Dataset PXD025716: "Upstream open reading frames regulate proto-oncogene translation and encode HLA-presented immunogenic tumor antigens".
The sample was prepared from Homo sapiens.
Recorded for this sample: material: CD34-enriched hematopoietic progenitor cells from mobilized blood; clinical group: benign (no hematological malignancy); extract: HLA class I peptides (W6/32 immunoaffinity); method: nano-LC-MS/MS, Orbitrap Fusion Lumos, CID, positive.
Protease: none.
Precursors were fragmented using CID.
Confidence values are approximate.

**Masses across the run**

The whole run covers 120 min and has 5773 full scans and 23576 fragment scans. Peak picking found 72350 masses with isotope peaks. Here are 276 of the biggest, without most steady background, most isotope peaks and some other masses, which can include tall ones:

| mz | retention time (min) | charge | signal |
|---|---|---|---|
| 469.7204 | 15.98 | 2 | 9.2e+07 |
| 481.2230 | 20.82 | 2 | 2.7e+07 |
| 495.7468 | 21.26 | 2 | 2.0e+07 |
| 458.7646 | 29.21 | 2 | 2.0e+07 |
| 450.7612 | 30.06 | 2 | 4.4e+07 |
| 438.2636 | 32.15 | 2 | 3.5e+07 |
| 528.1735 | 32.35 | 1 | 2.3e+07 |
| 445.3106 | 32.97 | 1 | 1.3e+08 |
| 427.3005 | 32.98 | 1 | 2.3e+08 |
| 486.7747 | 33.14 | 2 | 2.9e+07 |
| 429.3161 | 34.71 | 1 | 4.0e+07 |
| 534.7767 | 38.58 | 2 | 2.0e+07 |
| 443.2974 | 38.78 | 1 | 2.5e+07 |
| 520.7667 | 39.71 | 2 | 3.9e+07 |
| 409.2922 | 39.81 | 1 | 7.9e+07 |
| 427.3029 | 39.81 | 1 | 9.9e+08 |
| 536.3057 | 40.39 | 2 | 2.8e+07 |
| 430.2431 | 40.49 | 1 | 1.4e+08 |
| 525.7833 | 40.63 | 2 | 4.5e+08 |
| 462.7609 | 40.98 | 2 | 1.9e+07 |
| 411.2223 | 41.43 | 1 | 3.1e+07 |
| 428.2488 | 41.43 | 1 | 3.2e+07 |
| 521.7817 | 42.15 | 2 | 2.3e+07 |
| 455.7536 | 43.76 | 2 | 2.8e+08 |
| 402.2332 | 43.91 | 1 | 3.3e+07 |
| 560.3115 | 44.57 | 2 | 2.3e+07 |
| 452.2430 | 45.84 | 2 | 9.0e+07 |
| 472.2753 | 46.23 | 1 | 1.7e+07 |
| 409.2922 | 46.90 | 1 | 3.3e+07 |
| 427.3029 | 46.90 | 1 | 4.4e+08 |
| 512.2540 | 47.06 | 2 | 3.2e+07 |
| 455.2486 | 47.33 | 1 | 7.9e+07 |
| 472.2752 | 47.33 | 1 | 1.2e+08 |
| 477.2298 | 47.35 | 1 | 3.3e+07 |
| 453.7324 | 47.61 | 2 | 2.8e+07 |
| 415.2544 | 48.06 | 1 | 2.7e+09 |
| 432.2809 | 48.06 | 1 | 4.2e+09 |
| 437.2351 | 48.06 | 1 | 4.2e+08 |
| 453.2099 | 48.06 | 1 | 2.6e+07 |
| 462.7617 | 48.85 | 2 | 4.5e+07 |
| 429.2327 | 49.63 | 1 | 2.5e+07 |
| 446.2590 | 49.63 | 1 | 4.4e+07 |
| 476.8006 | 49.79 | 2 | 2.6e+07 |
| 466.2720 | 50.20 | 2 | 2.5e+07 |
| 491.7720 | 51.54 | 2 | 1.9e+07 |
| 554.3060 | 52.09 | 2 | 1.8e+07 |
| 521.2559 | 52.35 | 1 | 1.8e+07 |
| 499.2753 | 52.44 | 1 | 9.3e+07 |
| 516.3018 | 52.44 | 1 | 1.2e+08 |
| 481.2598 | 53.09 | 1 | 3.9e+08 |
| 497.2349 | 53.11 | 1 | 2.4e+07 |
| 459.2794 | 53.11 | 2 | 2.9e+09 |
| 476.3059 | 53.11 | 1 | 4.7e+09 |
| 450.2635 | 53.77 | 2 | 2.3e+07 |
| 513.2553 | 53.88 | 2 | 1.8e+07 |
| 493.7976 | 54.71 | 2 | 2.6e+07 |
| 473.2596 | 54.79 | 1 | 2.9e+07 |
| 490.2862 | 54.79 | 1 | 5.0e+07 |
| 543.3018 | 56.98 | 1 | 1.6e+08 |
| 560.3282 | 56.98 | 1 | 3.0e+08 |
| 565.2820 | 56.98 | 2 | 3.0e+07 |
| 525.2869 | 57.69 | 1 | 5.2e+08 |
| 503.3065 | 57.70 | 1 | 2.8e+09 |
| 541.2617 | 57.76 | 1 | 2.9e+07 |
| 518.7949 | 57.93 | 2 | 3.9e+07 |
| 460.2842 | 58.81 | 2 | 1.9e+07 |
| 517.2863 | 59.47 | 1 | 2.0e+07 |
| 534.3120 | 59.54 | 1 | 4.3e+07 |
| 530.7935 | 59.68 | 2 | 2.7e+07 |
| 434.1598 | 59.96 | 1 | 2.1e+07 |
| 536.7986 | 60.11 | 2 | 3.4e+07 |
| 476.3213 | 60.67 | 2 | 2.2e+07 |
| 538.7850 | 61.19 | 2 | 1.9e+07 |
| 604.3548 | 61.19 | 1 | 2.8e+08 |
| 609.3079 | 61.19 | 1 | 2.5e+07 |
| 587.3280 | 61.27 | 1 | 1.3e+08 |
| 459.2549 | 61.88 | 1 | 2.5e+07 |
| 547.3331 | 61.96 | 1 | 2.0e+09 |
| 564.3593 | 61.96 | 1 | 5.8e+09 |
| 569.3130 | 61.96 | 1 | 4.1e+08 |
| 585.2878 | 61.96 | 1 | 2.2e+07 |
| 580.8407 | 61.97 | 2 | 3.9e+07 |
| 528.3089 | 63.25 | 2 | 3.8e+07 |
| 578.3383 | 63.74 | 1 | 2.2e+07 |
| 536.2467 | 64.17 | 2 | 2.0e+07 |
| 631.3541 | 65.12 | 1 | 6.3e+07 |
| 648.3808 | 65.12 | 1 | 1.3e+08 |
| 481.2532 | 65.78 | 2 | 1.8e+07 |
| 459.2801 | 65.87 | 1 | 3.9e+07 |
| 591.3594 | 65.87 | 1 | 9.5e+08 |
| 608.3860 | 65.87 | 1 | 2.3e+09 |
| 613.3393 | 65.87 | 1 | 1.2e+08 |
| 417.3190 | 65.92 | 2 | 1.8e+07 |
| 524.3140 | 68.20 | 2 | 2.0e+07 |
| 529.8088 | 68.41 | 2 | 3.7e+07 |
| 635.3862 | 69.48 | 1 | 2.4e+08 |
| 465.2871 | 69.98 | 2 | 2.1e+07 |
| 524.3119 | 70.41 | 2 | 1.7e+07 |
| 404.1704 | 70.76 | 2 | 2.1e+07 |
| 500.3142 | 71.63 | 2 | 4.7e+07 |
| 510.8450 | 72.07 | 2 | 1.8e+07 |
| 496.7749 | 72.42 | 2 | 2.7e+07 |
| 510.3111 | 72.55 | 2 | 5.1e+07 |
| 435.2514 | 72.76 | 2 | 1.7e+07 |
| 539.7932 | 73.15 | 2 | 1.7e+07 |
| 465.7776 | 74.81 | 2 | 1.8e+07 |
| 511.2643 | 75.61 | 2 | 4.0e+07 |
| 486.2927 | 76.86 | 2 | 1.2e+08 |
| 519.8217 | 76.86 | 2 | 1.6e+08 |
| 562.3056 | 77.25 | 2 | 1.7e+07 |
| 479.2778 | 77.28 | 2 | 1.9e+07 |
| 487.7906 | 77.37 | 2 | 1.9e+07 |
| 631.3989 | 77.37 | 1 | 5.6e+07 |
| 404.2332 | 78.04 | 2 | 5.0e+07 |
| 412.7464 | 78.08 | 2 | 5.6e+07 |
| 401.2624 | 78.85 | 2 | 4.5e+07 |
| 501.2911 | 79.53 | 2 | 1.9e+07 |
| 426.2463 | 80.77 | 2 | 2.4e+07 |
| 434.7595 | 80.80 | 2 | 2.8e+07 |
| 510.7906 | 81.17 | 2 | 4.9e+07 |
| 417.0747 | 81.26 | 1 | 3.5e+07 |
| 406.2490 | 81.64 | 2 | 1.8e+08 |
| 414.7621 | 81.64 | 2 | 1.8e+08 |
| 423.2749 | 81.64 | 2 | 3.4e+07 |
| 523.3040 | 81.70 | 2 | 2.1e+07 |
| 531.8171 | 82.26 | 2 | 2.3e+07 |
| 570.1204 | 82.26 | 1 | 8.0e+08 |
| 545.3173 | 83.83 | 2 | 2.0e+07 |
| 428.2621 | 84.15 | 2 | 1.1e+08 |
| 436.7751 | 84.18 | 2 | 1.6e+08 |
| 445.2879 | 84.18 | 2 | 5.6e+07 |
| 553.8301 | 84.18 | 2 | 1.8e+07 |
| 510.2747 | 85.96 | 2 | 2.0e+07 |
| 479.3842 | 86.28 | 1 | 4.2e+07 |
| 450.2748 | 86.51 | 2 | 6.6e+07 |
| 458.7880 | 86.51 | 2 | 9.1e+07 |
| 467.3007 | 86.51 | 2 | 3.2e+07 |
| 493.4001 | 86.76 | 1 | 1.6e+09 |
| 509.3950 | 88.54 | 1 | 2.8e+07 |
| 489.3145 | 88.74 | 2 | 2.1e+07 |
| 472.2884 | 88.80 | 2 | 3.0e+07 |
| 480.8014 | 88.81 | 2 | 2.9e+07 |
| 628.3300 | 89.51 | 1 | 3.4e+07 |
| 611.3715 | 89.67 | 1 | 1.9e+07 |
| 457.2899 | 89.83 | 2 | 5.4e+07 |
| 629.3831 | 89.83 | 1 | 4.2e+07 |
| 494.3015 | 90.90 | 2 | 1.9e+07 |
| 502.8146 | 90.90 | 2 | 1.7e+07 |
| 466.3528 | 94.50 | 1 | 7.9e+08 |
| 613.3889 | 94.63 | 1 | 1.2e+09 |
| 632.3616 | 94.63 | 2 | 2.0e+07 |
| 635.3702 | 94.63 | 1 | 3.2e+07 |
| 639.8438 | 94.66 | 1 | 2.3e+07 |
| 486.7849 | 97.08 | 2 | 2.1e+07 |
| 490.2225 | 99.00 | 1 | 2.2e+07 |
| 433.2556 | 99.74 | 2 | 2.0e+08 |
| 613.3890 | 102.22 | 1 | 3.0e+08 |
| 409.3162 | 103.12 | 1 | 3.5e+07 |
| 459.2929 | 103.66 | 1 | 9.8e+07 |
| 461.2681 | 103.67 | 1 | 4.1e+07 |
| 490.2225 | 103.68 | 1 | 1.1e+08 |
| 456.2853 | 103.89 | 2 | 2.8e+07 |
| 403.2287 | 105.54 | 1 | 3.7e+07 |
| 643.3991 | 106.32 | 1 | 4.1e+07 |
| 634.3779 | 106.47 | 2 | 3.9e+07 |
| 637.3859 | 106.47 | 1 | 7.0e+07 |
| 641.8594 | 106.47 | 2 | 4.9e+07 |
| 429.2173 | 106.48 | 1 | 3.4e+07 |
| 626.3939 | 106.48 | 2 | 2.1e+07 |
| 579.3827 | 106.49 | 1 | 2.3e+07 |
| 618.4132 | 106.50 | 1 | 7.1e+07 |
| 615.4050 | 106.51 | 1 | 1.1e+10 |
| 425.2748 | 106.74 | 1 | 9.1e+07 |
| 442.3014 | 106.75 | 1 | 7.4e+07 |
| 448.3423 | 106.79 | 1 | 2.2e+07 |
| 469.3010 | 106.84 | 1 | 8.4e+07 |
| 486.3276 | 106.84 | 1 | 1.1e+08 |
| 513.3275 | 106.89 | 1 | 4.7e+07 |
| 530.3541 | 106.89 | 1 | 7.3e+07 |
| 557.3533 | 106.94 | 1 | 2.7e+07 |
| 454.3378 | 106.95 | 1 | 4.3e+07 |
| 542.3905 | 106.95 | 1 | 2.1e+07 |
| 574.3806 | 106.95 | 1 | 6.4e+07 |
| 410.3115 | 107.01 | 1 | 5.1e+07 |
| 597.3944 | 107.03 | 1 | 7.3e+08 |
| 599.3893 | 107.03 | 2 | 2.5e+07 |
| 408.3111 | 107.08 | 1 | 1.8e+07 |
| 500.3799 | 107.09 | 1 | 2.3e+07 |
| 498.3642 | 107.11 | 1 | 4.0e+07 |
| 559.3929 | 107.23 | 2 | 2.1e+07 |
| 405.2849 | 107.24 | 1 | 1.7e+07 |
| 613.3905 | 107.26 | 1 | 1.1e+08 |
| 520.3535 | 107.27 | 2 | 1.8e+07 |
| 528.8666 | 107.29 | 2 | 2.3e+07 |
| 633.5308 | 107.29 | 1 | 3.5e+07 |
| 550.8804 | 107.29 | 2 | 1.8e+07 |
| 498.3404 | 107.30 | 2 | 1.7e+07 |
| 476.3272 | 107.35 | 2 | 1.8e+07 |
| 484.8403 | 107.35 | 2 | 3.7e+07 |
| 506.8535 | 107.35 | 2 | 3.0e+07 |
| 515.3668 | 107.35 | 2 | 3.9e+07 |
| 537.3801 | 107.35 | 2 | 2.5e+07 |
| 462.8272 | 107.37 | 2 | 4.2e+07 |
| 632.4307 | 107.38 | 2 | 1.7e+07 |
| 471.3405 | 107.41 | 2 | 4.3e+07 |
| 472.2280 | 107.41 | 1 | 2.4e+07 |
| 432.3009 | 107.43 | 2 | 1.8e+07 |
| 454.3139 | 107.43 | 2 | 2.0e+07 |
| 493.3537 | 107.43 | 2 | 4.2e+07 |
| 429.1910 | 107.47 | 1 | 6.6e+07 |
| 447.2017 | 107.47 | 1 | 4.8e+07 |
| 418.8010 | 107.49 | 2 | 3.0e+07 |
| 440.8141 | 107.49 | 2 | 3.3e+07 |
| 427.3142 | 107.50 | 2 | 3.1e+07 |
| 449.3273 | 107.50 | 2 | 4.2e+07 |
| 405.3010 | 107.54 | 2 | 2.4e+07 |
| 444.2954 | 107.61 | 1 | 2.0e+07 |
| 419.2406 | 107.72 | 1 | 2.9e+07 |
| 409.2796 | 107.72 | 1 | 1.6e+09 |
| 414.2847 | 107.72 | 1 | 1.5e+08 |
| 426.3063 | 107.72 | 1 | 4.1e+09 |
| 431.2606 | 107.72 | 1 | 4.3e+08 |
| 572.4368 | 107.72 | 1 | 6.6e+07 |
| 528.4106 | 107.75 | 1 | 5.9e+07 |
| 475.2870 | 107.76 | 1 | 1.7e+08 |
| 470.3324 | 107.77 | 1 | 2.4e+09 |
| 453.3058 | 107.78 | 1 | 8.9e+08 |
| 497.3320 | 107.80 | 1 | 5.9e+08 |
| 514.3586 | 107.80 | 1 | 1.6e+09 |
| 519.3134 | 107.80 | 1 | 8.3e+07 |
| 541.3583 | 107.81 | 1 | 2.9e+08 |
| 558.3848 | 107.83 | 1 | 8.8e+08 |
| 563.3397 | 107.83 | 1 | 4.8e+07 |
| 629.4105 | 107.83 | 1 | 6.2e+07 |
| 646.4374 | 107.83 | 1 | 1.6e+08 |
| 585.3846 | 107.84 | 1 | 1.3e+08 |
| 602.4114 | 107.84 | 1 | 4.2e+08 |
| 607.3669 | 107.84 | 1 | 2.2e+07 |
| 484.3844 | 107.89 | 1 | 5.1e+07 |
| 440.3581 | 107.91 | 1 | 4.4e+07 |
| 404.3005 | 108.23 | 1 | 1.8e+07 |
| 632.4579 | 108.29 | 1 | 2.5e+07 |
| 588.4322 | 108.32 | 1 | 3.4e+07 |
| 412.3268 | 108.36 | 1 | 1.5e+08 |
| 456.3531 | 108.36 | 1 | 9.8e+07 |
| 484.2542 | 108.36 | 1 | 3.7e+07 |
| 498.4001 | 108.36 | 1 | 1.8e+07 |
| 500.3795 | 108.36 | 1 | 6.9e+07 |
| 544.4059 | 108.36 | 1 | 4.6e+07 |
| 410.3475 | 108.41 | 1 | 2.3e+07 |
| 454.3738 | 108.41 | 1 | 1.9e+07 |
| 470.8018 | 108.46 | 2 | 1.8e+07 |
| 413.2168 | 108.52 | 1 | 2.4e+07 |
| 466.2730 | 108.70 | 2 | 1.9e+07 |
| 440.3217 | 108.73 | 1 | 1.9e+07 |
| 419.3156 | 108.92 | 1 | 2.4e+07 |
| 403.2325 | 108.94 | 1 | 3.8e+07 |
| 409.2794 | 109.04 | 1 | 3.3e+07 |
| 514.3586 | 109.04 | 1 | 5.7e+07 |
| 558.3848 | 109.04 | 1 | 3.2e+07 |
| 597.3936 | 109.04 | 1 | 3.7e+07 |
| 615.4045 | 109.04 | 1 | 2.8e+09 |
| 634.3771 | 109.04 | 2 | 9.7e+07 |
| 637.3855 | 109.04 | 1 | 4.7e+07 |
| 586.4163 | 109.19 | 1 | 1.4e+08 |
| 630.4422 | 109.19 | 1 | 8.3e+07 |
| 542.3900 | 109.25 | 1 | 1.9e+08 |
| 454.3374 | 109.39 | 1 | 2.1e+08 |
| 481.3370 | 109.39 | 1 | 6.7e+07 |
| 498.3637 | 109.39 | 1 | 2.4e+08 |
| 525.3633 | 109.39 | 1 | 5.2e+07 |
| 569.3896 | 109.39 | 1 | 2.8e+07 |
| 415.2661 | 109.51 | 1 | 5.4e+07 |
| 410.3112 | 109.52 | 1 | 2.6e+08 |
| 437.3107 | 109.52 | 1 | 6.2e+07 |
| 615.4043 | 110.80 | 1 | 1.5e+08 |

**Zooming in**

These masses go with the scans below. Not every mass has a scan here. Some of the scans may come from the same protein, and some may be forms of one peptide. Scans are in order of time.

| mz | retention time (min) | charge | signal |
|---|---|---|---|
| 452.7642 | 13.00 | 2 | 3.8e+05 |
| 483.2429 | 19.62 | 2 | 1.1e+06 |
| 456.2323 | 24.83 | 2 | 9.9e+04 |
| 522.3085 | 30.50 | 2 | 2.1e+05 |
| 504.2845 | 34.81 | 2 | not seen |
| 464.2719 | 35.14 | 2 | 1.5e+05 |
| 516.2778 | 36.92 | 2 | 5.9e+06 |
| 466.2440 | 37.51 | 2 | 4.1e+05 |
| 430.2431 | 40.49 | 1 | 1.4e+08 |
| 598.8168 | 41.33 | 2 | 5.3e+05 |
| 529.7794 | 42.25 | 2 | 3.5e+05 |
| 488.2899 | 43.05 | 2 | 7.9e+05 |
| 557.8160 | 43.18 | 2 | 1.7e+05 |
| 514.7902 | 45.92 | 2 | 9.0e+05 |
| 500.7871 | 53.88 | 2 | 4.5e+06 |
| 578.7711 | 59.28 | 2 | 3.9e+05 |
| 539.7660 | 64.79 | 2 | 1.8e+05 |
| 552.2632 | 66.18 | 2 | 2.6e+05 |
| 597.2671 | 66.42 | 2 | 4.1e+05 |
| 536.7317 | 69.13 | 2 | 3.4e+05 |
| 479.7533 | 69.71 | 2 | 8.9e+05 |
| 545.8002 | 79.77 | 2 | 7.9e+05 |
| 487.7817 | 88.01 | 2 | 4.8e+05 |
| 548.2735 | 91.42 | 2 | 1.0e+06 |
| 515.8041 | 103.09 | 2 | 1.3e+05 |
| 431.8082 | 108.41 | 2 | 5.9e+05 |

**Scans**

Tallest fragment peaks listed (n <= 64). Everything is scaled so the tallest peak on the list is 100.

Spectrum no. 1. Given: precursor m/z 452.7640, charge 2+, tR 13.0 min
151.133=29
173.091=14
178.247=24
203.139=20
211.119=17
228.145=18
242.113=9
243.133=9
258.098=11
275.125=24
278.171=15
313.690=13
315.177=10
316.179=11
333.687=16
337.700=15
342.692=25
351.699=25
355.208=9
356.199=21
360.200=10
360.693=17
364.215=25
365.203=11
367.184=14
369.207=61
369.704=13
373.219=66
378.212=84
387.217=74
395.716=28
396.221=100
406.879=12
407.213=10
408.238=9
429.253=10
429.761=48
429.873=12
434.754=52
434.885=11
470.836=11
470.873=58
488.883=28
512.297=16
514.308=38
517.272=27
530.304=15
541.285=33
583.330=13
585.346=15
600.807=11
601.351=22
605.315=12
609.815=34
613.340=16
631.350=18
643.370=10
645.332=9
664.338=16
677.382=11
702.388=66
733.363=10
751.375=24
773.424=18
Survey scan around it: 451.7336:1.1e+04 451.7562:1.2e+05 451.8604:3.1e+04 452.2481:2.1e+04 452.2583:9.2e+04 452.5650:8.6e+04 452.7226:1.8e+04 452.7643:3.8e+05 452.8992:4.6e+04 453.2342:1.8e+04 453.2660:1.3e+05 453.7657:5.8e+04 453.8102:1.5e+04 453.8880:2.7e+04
Best match: ARSKSTAAL, probability 99%
Fragment ions: [(203.139, "y2"), (211.119, "b2-NH3"), (228.145, "b2"), (315.177, "b3"), (316.179, "b6++"), (342.692, "b7-H2O++"), (351.699, "b7++"), (378.212, "b8-H2O++"), (387.217, "b8++"), (408.238, "y8-H2O++"), (512.297, "b5-H2O"), (530.304, "b5"), (613.340, "b6-H2O"), (631.350, "b6"), (677.382, "y7"), (702.388, "b7"), (773.424, "b8")]

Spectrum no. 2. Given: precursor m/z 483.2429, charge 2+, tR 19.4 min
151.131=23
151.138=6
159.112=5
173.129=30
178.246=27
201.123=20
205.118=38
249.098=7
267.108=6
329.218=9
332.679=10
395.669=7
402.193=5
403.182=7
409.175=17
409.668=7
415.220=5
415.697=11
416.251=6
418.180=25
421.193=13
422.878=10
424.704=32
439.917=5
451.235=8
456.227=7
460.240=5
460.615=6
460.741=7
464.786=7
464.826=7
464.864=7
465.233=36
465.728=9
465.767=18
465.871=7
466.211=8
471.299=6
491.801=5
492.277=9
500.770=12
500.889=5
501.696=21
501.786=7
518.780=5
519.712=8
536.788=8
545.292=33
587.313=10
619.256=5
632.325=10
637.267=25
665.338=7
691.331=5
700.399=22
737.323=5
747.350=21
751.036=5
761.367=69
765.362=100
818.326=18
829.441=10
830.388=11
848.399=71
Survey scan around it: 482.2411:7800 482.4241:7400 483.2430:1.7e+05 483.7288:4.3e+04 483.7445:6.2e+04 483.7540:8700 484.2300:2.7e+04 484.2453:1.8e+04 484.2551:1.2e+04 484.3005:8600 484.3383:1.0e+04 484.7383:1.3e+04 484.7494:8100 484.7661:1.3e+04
Best match: SLKSESESV, probability 99%
Fragment ions: [(173.129, "a2"), (201.123, "b2"), (205.118, "y2"), (329.218, "b3"), (403.182, "y4-H2O"), (415.697, "b8-H2O++"), (416.251, "b4"), (421.193, "y4"), (424.704, "b8++"), (545.292, "b5"), (619.256, "y6-H2O"), (632.325, "b6"), (637.267, "y6"), (747.350, "y7-H2O"), (761.367, "b7"), (765.362, "y7"), (830.388, "b8-H2O"), (848.399, "b8")]

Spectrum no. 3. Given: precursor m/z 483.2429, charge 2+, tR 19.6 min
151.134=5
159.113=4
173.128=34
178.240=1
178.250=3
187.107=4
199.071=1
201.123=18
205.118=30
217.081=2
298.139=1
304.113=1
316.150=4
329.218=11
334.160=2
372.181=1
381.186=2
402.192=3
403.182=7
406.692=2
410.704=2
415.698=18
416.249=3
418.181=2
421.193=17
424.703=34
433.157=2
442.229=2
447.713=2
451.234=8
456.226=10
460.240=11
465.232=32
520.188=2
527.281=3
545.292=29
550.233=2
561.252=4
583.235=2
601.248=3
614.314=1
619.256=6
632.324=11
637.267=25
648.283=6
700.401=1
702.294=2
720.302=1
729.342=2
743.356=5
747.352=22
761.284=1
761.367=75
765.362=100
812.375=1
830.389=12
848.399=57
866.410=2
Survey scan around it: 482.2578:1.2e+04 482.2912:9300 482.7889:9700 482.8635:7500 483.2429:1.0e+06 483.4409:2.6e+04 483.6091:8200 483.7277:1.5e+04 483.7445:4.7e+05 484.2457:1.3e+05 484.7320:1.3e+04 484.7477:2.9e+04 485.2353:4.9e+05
Same precursor as scan 2 and at about the same time. Shared peaks include scan 2's b6, b7, b8, b8++, y2, y4, y6 and y7.
Best match: SLKSESESV, probability 99%
Fragment ions: [(173.128, "a2"), (187.107, "y2-H2O"), (199.071, "internal-SE-H2O"), (201.123, "b2"), (205.118, "y2"), (217.081, "internal-SE"), (304.113, "internal-SES"), (316.150, "y3-H2O"), (329.218, "b3"), (334.160, "y3"), (372.181, "b7-H2O++"), (381.186, "b7++"), (403.182, "y4-H2O"), (415.698, "b8-H2O++"), (416.249, "b4"), (421.193, "y4"), (424.703, "b8++"), (433.157, "internal-SESE"), (527.281, "b5-H2O"), (545.292, "b5"), (550.233, "y5"), (614.314, "b6-H2O"), (619.256, "y6-H2O"), (632.324, "b6"), (637.267, "y6"), (743.356, "b7-H2O"), (747.352, "y7-H2O"), (761.367, "b7"), (765.362, "y7"), (830.389, "b8-H2O"), (848.399, "b8")]

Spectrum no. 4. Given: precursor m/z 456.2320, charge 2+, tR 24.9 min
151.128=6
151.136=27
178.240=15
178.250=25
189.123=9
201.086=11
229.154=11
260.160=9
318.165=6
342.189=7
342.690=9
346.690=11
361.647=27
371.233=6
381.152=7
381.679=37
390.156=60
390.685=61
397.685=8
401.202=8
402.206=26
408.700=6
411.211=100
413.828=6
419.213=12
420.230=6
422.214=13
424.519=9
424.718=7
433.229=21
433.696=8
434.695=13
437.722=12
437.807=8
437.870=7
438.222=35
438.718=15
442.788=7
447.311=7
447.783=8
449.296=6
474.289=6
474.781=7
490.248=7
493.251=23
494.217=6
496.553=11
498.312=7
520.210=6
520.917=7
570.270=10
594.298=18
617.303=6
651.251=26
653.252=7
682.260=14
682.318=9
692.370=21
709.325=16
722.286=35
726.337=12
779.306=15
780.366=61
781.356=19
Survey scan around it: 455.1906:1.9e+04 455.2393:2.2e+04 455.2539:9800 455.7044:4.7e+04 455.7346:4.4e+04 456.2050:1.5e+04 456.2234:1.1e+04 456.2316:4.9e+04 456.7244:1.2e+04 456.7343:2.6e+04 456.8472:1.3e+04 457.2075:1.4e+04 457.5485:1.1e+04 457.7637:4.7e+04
Best match: GHQVATDAL, probability 99%
Fragment ions: [(318.165, "y3"), (381.679, "b8-H2O++"), (390.685, "b8++"), (401.202, "y4-H2O"), (419.213, "y4"), (422.214, "b4"), (490.248, "y5"), (493.251, "b5"), (594.298, "b6"), (709.325, "b7"), (780.366, "b8")]
Likely interfering peptide: HHMGGMAGL [z=2] - y2 189.123, y3 260.160, b5 520.210, b6 651.251, b7 722.286, b8 779.306

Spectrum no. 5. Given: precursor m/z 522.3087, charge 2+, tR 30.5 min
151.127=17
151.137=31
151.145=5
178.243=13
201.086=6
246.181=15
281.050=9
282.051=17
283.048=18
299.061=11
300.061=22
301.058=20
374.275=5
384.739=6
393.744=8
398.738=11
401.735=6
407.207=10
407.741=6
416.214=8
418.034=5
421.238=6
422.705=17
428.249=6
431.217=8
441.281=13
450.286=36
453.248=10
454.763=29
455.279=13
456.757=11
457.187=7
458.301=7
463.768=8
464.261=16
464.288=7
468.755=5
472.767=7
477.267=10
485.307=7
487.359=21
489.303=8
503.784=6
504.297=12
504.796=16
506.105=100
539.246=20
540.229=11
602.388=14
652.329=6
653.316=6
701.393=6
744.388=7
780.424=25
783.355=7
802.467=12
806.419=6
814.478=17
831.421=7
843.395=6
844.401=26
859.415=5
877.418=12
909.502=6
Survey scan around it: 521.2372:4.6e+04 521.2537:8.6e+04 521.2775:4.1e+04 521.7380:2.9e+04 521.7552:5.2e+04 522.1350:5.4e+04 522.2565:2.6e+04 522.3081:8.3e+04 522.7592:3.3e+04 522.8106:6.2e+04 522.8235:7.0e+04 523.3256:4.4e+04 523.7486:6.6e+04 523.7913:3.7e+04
Best match: QLAEDLKKV, probability 99%
Fragment ions: [(246.181, "y2"), (374.275, "y3"), (401.735, "y7++"), (454.763, "b8-H2O++"), (463.768, "b8++"), (485.307, "internal-DLKK"), (487.359, "y4"), (539.246, "b5-H2O"), (540.229, "b5-NH3"), (602.388, "y5"), (652.329, "b6-H2O"), (653.316, "b6-NH3"), (780.424, "b7-H2O"), (802.467, "y7"), (909.502, "b8-NH3")]

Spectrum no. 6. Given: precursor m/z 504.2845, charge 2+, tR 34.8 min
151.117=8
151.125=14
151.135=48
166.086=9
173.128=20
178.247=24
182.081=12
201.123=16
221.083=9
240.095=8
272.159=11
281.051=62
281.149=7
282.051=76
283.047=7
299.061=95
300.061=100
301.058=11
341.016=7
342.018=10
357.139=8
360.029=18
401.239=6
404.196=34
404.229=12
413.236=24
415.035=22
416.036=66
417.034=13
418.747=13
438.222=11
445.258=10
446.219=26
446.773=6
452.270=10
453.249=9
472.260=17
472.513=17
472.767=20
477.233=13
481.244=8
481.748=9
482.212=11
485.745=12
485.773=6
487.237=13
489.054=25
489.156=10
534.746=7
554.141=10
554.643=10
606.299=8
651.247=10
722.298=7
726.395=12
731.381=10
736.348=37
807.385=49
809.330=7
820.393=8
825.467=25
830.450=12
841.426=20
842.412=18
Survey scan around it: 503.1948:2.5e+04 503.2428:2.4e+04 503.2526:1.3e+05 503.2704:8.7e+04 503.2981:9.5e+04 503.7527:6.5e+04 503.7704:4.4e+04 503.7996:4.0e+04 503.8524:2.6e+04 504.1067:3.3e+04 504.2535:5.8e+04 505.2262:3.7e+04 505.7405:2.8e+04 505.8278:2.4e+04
Best match: no confident match

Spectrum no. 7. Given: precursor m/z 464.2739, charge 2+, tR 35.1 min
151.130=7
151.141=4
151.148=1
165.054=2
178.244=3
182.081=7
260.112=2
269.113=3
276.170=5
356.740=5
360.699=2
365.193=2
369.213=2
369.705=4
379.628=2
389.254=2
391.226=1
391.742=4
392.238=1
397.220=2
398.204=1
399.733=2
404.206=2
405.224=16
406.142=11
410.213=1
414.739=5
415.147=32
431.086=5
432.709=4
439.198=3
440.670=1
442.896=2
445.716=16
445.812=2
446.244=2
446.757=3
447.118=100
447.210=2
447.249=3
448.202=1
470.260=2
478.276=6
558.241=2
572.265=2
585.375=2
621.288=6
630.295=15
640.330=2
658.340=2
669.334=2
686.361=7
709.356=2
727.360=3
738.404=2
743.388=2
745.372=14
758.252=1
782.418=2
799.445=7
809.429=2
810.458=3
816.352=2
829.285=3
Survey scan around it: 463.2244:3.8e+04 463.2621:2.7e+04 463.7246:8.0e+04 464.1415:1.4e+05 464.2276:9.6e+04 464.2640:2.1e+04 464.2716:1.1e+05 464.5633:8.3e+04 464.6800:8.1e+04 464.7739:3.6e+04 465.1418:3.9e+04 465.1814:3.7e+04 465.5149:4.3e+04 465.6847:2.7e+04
Best match: KLGFINHV, probability 90%
Fragment ions: [(397.220, "b7-NH3++"), (669.334, "y6-NH3"), (686.361, "y6"), (782.418, "y7-NH3"), (799.445, "y7"), (810.458, "b7")]

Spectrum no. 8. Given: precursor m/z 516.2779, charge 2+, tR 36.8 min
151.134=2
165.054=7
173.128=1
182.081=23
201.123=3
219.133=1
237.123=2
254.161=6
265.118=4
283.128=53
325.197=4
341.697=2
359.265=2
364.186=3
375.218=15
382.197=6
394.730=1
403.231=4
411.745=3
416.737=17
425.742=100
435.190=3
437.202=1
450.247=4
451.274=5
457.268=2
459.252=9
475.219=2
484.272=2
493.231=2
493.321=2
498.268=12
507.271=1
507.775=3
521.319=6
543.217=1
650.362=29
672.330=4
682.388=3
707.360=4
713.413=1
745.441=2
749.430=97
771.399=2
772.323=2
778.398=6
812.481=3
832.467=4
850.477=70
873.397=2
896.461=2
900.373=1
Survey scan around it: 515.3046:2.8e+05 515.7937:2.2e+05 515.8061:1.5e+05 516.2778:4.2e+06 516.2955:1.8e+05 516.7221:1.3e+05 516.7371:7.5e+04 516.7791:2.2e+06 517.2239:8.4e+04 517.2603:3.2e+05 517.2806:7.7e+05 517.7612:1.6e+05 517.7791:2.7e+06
Best match: RPAPVEVTY, probability 99%
Fragment ions: [(173.128, "internal-VT-CO"), (182.081, "y1"), (201.123, "internal-VT"), (254.161, "b2"), (265.118, "y2-H2O"), (283.128, "y2"), (325.197, "b3"), (364.186, "y3-H2O"), (375.218, "b7++"), (382.197, "y3"), (416.737, "b8-H2O++"), (425.742, "b8++"), (493.231, "y4-H2O"), (493.321, "a5"), (507.271, "p-H2O++"), (521.319, "b5"), (650.362, "b6"), (707.360, "y6"), (749.430, "b7"), (778.398, "y7"), (832.467, "b8-H2O"), (850.477, "b8")]

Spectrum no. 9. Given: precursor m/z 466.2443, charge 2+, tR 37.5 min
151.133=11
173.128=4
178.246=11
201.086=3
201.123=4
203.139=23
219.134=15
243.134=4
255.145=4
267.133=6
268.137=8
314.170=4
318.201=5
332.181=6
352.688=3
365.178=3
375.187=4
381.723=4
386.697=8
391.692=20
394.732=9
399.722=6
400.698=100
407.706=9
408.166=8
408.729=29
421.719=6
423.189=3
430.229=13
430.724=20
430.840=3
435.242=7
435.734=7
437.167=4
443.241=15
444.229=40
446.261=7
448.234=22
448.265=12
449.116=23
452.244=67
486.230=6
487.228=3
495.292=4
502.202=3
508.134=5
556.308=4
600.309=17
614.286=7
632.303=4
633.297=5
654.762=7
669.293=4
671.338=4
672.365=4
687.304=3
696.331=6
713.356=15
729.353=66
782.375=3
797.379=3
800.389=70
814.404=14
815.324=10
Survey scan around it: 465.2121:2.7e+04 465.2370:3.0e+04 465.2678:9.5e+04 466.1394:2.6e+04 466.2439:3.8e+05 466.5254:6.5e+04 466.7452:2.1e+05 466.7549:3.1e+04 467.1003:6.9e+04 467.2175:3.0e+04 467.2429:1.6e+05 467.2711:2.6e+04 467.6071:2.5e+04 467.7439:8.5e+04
Best match: SLNGNQVTV, probability 90%
Fragment ions: [(173.128, "a2"), (201.123, "b2"), (219.134, "y2"), (318.201, "y3"), (446.261, "y4"), (486.230, "b5"), (614.286, "b6"), (696.331, "b7-NH3"), (713.356, "b7"), (797.379, "b8-NH3"), (814.404, "b8")]

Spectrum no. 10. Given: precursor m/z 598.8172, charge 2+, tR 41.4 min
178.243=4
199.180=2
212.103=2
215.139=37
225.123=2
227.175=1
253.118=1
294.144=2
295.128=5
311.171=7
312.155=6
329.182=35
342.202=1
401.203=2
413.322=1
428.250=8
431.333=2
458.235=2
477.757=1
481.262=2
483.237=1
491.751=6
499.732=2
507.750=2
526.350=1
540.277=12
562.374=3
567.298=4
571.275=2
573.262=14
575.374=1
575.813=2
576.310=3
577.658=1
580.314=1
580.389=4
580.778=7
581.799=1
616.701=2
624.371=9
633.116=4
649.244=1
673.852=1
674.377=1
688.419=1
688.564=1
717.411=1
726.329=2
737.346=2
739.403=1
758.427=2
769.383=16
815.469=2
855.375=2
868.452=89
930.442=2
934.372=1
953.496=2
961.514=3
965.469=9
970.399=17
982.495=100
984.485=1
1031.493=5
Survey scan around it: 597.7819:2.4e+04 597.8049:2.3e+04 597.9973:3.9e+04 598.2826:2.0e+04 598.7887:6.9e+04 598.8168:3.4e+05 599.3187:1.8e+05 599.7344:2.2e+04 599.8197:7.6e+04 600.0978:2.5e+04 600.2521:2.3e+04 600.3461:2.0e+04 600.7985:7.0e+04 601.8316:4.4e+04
Best match: SRVDDPVVNPV, probability 99%
Fragment ions: [(212.103, "internal-NP"), (215.139, "y2"), (311.171, "y3-H2O"), (312.155, "y3-NH3"), (329.182, "y3"), (428.250, "y4"), (458.235, "b4"), (483.237, "b9-NH3++"), (491.751, "b9++"), (540.277, "b10++"), (573.262, "b5"), (624.371, "y6"), (739.403, "y7"), (769.383, "b7"), (868.452, "b8"), (953.496, "y9"), (965.469, "b9-NH3"), (982.495, "b9")]

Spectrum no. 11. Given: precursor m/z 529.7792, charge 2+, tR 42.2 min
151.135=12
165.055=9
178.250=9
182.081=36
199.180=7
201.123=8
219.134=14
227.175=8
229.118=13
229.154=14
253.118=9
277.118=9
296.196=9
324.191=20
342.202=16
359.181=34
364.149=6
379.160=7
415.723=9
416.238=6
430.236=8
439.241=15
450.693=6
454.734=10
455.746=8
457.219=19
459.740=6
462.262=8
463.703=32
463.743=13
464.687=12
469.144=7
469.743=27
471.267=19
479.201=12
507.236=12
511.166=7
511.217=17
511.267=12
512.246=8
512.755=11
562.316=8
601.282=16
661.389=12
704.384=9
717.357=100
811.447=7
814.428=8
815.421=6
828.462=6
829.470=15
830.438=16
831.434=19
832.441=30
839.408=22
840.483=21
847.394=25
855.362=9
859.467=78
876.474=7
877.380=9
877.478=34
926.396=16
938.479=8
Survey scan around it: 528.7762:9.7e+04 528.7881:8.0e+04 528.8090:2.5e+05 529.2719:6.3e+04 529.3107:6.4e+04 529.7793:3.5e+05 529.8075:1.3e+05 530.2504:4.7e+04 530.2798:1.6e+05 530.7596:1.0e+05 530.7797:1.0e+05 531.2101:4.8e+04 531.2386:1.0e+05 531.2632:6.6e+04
Best match: EVIPTHTVY, probability 60%
Fragment ions: [(182.081, "y1"), (201.123, "a2"), (229.118, "b2"), (324.191, "b3-H2O"), (342.202, "b3"), (359.181, "y6++"), (415.723, "y7++"), (430.236, "b8-H2O++"), (439.241, "b8++"), (717.357, "y6"), (830.438, "y7"), (859.467, "b8-H2O"), (877.478, "b8")]

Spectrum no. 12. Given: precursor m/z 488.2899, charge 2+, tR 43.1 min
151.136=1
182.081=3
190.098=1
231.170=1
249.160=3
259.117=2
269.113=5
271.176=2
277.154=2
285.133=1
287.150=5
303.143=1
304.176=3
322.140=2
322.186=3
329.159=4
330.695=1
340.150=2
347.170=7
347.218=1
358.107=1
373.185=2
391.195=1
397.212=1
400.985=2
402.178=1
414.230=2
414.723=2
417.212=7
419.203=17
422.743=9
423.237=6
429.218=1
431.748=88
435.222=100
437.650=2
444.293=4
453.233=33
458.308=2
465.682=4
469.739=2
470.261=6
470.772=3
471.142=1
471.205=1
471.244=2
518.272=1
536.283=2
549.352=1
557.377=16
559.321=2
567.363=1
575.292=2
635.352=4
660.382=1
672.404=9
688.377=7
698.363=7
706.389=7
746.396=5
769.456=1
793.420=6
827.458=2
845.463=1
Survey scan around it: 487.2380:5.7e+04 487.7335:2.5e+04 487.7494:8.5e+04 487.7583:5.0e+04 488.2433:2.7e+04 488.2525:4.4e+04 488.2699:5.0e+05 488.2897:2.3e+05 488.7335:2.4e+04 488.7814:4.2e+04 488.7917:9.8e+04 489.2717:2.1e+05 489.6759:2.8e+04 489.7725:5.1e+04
Best match: FRDVGIRL, probability 99%
Fragment ions: [(271.176, "y2-NH3"), (287.150, "b2-NH3"), (304.176, "b2"), (402.178, "b3-NH3"), (414.230, "b7-NH3++"), (419.203, "b3"), (422.743, "b7++"), (458.308, "y4"), (518.272, "b4"), (557.377, "y5"), (575.292, "b5"), (660.382, "a6"), (672.404, "y6"), (688.377, "b6"), (827.458, "b7-NH3")]

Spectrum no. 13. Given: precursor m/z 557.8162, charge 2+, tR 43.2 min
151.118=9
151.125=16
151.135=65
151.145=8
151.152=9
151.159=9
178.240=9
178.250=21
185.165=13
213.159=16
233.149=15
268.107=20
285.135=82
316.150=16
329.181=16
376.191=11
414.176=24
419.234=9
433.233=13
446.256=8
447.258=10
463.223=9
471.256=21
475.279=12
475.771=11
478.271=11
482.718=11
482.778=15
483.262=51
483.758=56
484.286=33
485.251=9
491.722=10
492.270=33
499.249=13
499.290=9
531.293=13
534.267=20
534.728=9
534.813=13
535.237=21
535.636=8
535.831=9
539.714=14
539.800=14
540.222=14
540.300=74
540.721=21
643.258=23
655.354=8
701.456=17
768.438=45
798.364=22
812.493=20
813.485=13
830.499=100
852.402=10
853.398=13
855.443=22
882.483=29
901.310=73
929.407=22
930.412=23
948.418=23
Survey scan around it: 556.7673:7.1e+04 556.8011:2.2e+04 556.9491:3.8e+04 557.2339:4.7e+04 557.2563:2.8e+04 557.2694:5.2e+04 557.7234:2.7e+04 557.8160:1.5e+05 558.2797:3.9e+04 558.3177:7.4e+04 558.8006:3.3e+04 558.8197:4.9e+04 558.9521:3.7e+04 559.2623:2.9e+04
Best match: FHEKLLNTL, probability 99%
Fragment ions: [(233.149, "y2"), (285.135, "b2"), (329.181, "y3-H2O"), (414.176, "b3"), (433.233, "b7-NH3++"), (475.279, "y8-H2O++"), (475.771, "y8-NH3++"), (483.262, "b8-H2O++"), (483.758, "b8-NH3++"), (484.286, "y8++"), (492.270, "b8++"), (655.354, "b5"), (701.456, "y6"), (768.438, "b6"), (812.493, "y7-H2O"), (830.499, "y7"), (882.483, "b7")]

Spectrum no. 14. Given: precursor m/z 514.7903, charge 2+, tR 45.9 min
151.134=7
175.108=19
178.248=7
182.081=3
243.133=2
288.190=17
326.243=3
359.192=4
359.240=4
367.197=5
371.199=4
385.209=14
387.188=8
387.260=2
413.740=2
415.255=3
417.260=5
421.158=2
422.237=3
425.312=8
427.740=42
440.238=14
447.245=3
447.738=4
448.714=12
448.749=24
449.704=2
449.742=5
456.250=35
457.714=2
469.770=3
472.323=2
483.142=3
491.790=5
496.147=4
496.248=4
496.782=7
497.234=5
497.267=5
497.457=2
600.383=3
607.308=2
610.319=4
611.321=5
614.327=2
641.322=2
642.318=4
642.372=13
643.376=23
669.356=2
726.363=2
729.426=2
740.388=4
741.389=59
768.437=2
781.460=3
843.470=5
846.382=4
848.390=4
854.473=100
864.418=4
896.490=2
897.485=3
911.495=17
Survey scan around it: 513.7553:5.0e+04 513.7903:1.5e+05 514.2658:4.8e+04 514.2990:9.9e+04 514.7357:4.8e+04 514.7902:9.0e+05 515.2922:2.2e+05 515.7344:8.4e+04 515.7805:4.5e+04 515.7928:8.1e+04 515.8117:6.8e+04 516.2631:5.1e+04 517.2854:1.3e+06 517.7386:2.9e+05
Best match: RLEDQVIGV, probability 95%
Fragment ions: [(175.108, "y2"), (243.133, "internal-LE"), (288.190, "y3"), (371.199, "b6++"), (387.260, "y4"), (427.740, "b7++"), (447.245, "b8-H2O++"), (447.738, "b8-NH3++"), (456.250, "b8++"), (496.248, "b4-H2O"), (497.234, "b4-NH3"), (614.327, "a5"), (642.318, "b5"), (741.389, "b6"), (854.473, "b7"), (911.495, "b8")]
Likely interfering peptide: ALNEQIARL [z=2] - y3 359.240, y4 472.323, y5 600.383, b6 669.356, y6 729.426, b7 740.388, y7 843.470, b8 896.490

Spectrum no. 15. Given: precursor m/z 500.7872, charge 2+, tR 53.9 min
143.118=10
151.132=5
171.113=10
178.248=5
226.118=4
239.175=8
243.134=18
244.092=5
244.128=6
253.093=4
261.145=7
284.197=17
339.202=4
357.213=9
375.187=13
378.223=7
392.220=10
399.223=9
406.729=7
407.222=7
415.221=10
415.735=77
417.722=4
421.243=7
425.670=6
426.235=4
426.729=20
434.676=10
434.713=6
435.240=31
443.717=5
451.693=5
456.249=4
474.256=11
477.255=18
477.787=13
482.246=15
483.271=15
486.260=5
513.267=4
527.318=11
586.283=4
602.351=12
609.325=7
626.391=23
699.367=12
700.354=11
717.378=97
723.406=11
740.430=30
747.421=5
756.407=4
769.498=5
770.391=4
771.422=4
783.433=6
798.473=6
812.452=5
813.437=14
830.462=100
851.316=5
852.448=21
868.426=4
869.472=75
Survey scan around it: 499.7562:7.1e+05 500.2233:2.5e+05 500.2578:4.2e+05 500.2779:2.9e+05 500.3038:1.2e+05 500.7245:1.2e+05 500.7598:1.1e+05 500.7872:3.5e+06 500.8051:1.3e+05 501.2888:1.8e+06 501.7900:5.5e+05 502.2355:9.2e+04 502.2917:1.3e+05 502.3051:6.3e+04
Best match: GLIDKVNEL, probability 99%
Fragment ions: [(143.118, "a2"), (171.113, "b2"), (243.134, "y2-H2O"), (244.092, "internal-NE"), (244.128, "internal-DK"), (261.145, "y2"), (284.197, "b3"), (357.213, "internal-IDK"), (375.187, "y3"), (399.223, "b4"), (406.729, "y7-H2O++"), (407.222, "y7-NH3++"), (415.735, "y7++"), (426.235, "b8-H2O++"), (426.729, "b8-NH3++"), (435.240, "b8++"), (456.249, "y4-H2O"), (474.256, "y4"), (527.318, "b5"), (602.351, "y5"), (626.391, "b6"), (699.367, "y6-H2O"), (700.354, "y6-NH3"), (717.378, "y6"), (723.406, "b7-NH3"), (740.430, "b7"), (812.452, "y7-H2O"), (813.437, "y7-NH3"), (830.462, "y7"), (852.448, "b8-NH3"), (869.472, "b8")]

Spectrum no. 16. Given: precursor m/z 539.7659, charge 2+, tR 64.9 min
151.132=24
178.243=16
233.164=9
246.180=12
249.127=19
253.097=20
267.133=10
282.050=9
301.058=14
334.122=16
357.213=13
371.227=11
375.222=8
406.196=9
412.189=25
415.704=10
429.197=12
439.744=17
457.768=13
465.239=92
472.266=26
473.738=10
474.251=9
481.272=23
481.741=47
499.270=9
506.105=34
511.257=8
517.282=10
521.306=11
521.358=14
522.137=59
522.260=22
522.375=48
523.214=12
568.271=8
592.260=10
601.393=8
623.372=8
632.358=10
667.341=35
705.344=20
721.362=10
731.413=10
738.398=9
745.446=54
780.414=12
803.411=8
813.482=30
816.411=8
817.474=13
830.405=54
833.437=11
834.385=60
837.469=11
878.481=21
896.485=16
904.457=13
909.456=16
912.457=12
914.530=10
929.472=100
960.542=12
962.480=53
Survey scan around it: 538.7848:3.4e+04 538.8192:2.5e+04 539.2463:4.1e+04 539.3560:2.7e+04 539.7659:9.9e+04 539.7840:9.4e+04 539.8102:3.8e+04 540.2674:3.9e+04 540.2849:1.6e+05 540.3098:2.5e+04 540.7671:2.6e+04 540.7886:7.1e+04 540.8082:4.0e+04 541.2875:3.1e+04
Best match: QPDNIVYVM, probability 98%
Fragment ions: [(249.127, "y2"), (412.189, "y3"), (511.257, "y4"), (568.271, "b5"), (667.341, "b6"), (721.362, "y6-NH3"), (830.405, "b7"), (929.472, "b8")]

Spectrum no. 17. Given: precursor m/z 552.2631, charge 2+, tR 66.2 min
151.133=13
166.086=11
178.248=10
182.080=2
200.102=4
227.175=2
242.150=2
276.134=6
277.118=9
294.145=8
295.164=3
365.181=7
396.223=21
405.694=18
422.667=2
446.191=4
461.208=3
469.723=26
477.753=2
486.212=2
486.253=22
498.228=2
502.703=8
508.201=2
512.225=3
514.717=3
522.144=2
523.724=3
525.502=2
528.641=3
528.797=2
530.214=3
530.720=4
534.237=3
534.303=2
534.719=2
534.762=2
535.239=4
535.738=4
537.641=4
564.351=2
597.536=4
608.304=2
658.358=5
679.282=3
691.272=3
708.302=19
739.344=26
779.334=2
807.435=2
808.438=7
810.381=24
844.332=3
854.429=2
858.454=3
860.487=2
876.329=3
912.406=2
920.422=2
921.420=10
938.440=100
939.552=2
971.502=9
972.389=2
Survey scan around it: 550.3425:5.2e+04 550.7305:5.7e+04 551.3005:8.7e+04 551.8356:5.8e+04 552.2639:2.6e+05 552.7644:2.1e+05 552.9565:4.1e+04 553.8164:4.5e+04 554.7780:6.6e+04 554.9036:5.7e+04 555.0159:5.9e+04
Best match: LPNAPDMAQF, probability 98%
Fragment ions: [(166.086, "y1"), (200.102, "internal-AQ"), (276.134, "y2-H2O"), (277.118, "y2-NH3"), (294.145, "y2"), (365.181, "y3"), (396.223, "b4"), (608.304, "b6"), (691.272, "y6-NH3"), (708.302, "y6"), (739.344, "b7"), (779.334, "y7"), (810.381, "b8"), (920.422, "b9-H2O"), (921.420, "b9-NH3"), (938.440, "b9")]

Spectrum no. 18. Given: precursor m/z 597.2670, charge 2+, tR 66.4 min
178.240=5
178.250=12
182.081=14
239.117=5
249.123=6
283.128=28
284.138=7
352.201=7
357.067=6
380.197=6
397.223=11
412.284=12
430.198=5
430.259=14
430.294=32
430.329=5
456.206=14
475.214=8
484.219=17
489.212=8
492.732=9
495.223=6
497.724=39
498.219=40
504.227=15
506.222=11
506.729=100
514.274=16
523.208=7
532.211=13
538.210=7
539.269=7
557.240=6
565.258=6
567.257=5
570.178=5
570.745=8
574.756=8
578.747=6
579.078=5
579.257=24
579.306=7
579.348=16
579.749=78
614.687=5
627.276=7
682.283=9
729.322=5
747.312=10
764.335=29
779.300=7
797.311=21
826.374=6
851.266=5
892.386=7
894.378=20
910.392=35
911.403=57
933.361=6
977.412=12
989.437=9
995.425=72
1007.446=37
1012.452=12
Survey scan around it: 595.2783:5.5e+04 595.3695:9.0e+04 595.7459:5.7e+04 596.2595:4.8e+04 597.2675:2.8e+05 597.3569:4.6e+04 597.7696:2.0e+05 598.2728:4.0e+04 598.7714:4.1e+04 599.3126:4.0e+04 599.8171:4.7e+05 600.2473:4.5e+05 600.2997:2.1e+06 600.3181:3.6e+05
Best match: WPIDDHFTY, probability 99%
Fragment ions: [(182.081, "y1"), (249.123, "internal-FT"), (283.128, "y2"), (284.138, "b2"), (397.223, "b3"), (430.198, "y3"), (456.206, "b7++"), (495.223, "y8-H2O++"), (497.724, "b8-H2O++"), (504.227, "y8++"), (506.729, "b8++"), (567.257, "y4"), (627.276, "b5"), (682.283, "y5"), (764.335, "b6"), (779.300, "y6-H2O"), (797.311, "y6"), (892.386, "y7-H2O"), (910.392, "y7"), (911.403, "b7"), (989.437, "y8-H2O"), (1007.446, "y8"), (1012.452, "b8")]

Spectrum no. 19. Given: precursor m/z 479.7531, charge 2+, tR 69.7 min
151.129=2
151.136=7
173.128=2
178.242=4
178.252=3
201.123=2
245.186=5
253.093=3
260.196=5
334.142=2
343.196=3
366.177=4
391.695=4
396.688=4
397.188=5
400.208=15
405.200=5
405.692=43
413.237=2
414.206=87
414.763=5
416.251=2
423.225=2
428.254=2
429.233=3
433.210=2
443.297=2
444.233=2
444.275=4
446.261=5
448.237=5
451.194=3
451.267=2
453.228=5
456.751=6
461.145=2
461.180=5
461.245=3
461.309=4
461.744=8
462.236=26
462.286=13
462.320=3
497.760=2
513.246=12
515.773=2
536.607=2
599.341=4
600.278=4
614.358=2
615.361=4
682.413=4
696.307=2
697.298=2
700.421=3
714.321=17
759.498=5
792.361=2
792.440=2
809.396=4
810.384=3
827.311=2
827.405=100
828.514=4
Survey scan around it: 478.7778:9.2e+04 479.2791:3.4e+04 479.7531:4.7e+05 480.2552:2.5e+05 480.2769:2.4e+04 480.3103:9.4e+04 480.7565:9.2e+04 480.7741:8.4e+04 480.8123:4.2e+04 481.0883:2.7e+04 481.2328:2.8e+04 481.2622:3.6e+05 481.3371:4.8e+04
Best match: DHFLSNLL, probability 99%
Fragment ions: [(173.128, "internal-LS-CO"), (201.123, "internal-LS"), (245.186, "y2"), (253.093, "b2"), (405.200, "b7-H2O++"), (405.692, "b7-NH3++"), (413.237, "y7-H2O++"), (414.206, "b7++"), (428.254, "y4-H2O"), (429.233, "y4-NH3"), (446.261, "y4"), (462.236, "internal-FLSN"), (513.246, "b4"), (600.278, "b5"), (696.307, "b6-H2O"), (697.298, "b6-NH3"), (714.321, "b6"), (809.396, "b7-H2O"), (810.384, "b7-NH3"), (827.405, "b7")]

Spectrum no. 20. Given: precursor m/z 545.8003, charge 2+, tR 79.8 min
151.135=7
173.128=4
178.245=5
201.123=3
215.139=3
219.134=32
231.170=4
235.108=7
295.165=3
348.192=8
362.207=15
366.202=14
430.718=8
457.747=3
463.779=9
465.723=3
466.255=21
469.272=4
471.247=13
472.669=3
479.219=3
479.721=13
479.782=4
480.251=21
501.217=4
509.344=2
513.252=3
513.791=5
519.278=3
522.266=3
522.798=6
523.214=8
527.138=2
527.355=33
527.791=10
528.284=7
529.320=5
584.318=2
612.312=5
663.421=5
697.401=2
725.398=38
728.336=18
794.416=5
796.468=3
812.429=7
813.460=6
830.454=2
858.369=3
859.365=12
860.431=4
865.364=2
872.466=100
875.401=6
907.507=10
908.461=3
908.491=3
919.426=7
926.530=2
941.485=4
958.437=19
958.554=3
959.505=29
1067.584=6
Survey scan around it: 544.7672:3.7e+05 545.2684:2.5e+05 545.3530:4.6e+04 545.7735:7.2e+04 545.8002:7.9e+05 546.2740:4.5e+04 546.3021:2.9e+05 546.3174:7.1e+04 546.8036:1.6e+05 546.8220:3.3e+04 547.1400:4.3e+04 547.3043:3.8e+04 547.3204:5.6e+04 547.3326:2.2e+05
Best match: VIHDFLFSL, probability 99%
Fragment ions: [(201.123, "y2-H2O"), (219.134, "y2"), (235.108, "internal-FS"), (348.192, "y3-H2O"), (366.202, "y3"), (430.718, "y7-H2O++"), (471.247, "b8-H2O++"), (480.251, "b8++"), (584.318, "a5"), (612.312, "b5"), (697.401, "a6"), (725.398, "b6"), (860.431, "y7-H2O"), (872.466, "b7"), (941.485, "b8-H2O"), (959.505, "b8")]

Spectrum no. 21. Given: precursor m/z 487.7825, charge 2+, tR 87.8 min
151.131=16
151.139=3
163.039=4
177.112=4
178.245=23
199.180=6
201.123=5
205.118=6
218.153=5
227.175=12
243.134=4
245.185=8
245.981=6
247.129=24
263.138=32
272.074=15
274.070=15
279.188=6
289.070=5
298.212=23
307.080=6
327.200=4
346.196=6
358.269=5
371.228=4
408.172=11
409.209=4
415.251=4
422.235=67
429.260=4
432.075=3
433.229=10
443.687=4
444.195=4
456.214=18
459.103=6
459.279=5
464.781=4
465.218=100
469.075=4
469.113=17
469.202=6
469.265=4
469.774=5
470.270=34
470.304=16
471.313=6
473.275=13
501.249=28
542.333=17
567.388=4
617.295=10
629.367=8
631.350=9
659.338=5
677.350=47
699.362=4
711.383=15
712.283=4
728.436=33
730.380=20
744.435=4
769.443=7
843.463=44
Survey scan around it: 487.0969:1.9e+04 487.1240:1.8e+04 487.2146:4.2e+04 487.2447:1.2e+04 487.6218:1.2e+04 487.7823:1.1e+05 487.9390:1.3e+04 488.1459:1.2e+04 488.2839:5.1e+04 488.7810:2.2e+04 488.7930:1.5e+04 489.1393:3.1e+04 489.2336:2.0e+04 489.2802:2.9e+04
Best match: ILAPFSVDL, probability 99%
Fragment ions: [(199.180, "a2"), (227.175, "b2"), (247.129, "y2"), (298.212, "b3"), (346.196, "y3"), (433.229, "y4"), (542.333, "b5"), (629.367, "b6"), (659.338, "y6-H2O"), (677.350, "y6"), (728.436, "b7"), (730.380, "y7-H2O"), (843.463, "b8")]

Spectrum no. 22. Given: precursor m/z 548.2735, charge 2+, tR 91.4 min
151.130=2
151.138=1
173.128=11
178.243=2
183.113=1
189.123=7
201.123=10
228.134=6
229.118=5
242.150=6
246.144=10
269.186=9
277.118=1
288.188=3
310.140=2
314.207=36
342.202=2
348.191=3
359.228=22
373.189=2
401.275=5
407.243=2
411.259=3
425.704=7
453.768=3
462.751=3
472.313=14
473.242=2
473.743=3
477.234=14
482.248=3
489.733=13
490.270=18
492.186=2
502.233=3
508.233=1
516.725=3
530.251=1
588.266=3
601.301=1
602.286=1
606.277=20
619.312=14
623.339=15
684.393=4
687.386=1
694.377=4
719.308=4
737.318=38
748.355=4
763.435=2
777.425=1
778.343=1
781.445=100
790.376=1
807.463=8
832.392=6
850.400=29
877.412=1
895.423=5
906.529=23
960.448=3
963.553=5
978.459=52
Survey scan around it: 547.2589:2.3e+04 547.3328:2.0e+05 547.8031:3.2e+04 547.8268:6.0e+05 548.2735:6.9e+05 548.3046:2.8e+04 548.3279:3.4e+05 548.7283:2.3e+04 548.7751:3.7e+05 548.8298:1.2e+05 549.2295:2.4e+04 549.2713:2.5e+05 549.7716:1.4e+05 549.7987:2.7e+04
Best match: SLFEEMLQV, probability 99%
Fragment ions: [(173.128, "a2"), (183.113, "b2-H2O"), (201.123, "b2"), (228.134, "y2-H2O"), (229.118, "y2-NH3"), (242.150, "internal-LQ"), (246.144, "y2"), (277.118, "internal-FE"), (342.202, "y3-NH3"), (348.191, "b3"), (359.228, "y3"), (373.189, "internal-MLQ"), (473.242, "y4-NH3"), (477.234, "b4"), (490.270, "y4"), (502.233, "internal-EMLQ"), (588.266, "b5-H2O"), (601.301, "y5-H2O"), (602.286, "y5-NH3"), (606.277, "b5"), (619.312, "y5"), (719.308, "b6-H2O"), (737.318, "b6"), (748.355, "y6"), (832.392, "b7-H2O"), (850.400, "b7"), (877.412, "y7-H2O"), (895.423, "y7"), (960.448, "b8-H2O"), (978.459, "b8")]
Likely interfering peptide: SLLPPDALVGL [z=2] - y2 189.123, b3 314.207, y4 401.275, b4 411.259, y5 472.313, b6 623.339, y7 684.393, b7 694.377, y8 781.445, b8 807.463, b9 906.529, b10 963.553

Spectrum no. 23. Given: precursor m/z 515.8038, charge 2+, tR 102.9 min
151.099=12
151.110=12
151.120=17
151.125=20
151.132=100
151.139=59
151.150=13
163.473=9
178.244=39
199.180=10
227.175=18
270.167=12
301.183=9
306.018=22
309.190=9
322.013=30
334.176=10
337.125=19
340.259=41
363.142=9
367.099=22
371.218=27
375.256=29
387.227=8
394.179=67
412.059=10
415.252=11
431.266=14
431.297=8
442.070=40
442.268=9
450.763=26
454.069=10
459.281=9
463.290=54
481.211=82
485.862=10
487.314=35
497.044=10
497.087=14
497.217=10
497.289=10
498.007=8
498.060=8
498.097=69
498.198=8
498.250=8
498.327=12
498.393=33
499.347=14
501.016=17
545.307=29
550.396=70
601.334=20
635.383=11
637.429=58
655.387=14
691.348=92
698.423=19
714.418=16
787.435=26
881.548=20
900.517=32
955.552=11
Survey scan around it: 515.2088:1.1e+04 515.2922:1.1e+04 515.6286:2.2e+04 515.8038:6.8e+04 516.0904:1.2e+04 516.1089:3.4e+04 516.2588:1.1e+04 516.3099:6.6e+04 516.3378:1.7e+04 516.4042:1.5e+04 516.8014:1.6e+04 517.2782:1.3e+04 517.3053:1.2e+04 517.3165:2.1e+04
Best match: LLLPISPFM, probability 99%
Fragment ions: [(199.180, "a2"), (227.175, "b2"), (340.259, "b3"), (394.179, "y3"), (481.211, "y4"), (550.396, "b5"), (637.429, "b6"), (691.348, "y6"), (881.548, "b8")]

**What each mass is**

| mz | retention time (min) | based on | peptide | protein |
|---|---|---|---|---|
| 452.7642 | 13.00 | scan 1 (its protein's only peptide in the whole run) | ARSKSTAAL | MAP7 (rests on one peptide) |
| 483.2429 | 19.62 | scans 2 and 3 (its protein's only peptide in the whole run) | SLKSESESV | BIN2 (rests on one peptide) |
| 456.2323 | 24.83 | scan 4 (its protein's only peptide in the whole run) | GHQVATDAL | RTCB (rests on one peptide) |
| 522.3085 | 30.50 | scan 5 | QLAEDLKKV | OPA1 |
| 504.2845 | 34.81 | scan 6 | unknown | - |
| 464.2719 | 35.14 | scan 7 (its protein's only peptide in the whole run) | KLGFINHV | ELMO1 (rests on one peptide) |
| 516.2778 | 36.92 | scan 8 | RPAPVEVTY | PTP4A1 |
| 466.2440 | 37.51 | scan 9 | SLNGNQVTV | QSER1 |
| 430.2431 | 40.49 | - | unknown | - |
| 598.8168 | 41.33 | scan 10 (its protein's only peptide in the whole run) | SRVDDPVVNPV | NIBAN1 (rests on one peptide) |
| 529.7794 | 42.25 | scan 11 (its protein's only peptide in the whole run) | EVIPTHTVY (uncertain) | TADA1, if the peptide is right (rests on one peptide) |
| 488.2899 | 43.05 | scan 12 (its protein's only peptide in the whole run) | FRDVGIRL | DAXX (rests on one peptide) |
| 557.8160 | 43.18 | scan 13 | FHEKLLNTL | BIRC6 |
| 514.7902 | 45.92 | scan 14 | RLEDQVIGV | QSER1 |
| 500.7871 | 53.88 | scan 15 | GLIDKVNEL | SRP54 |
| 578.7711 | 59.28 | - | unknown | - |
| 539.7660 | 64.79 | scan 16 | QPDNIVYVM | SRP54 |
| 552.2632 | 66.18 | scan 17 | LPNAPDMAQF | ARFGAP3 |
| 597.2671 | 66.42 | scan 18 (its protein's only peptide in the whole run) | WPIDDHFTY | LY75 (rests on one peptide) |
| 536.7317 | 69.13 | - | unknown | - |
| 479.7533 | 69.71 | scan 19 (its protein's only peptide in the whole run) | DHFLSNLL | TUBGCP4 (rests on one peptide) |
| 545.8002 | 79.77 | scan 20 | VIHDFLFSL | FAF2 |
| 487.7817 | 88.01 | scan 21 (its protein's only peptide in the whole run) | ILAPFSVDL | SLC22A16 (rests on one peptide) |
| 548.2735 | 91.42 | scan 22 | SLFEEMLQV | SRP54 |
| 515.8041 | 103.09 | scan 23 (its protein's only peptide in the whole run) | LLLPISPFM | MT-ND2 (rests on one peptide) |
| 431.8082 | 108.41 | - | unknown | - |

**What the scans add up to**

- Scans 9 and 14: 2 peptides of Glutamine and serine-rich protein 1 (QSER1, Q2KHR3). These scans cover residues 616-624 and 920-928 of its 1735 residues.
- Scans 15, 16 and 22: 3 peptides of Signal recognition particle subunit SRP54 (SRP54, P61011). These scans cover residues 200-208, 213-221 and 302-310 of its 504 residues.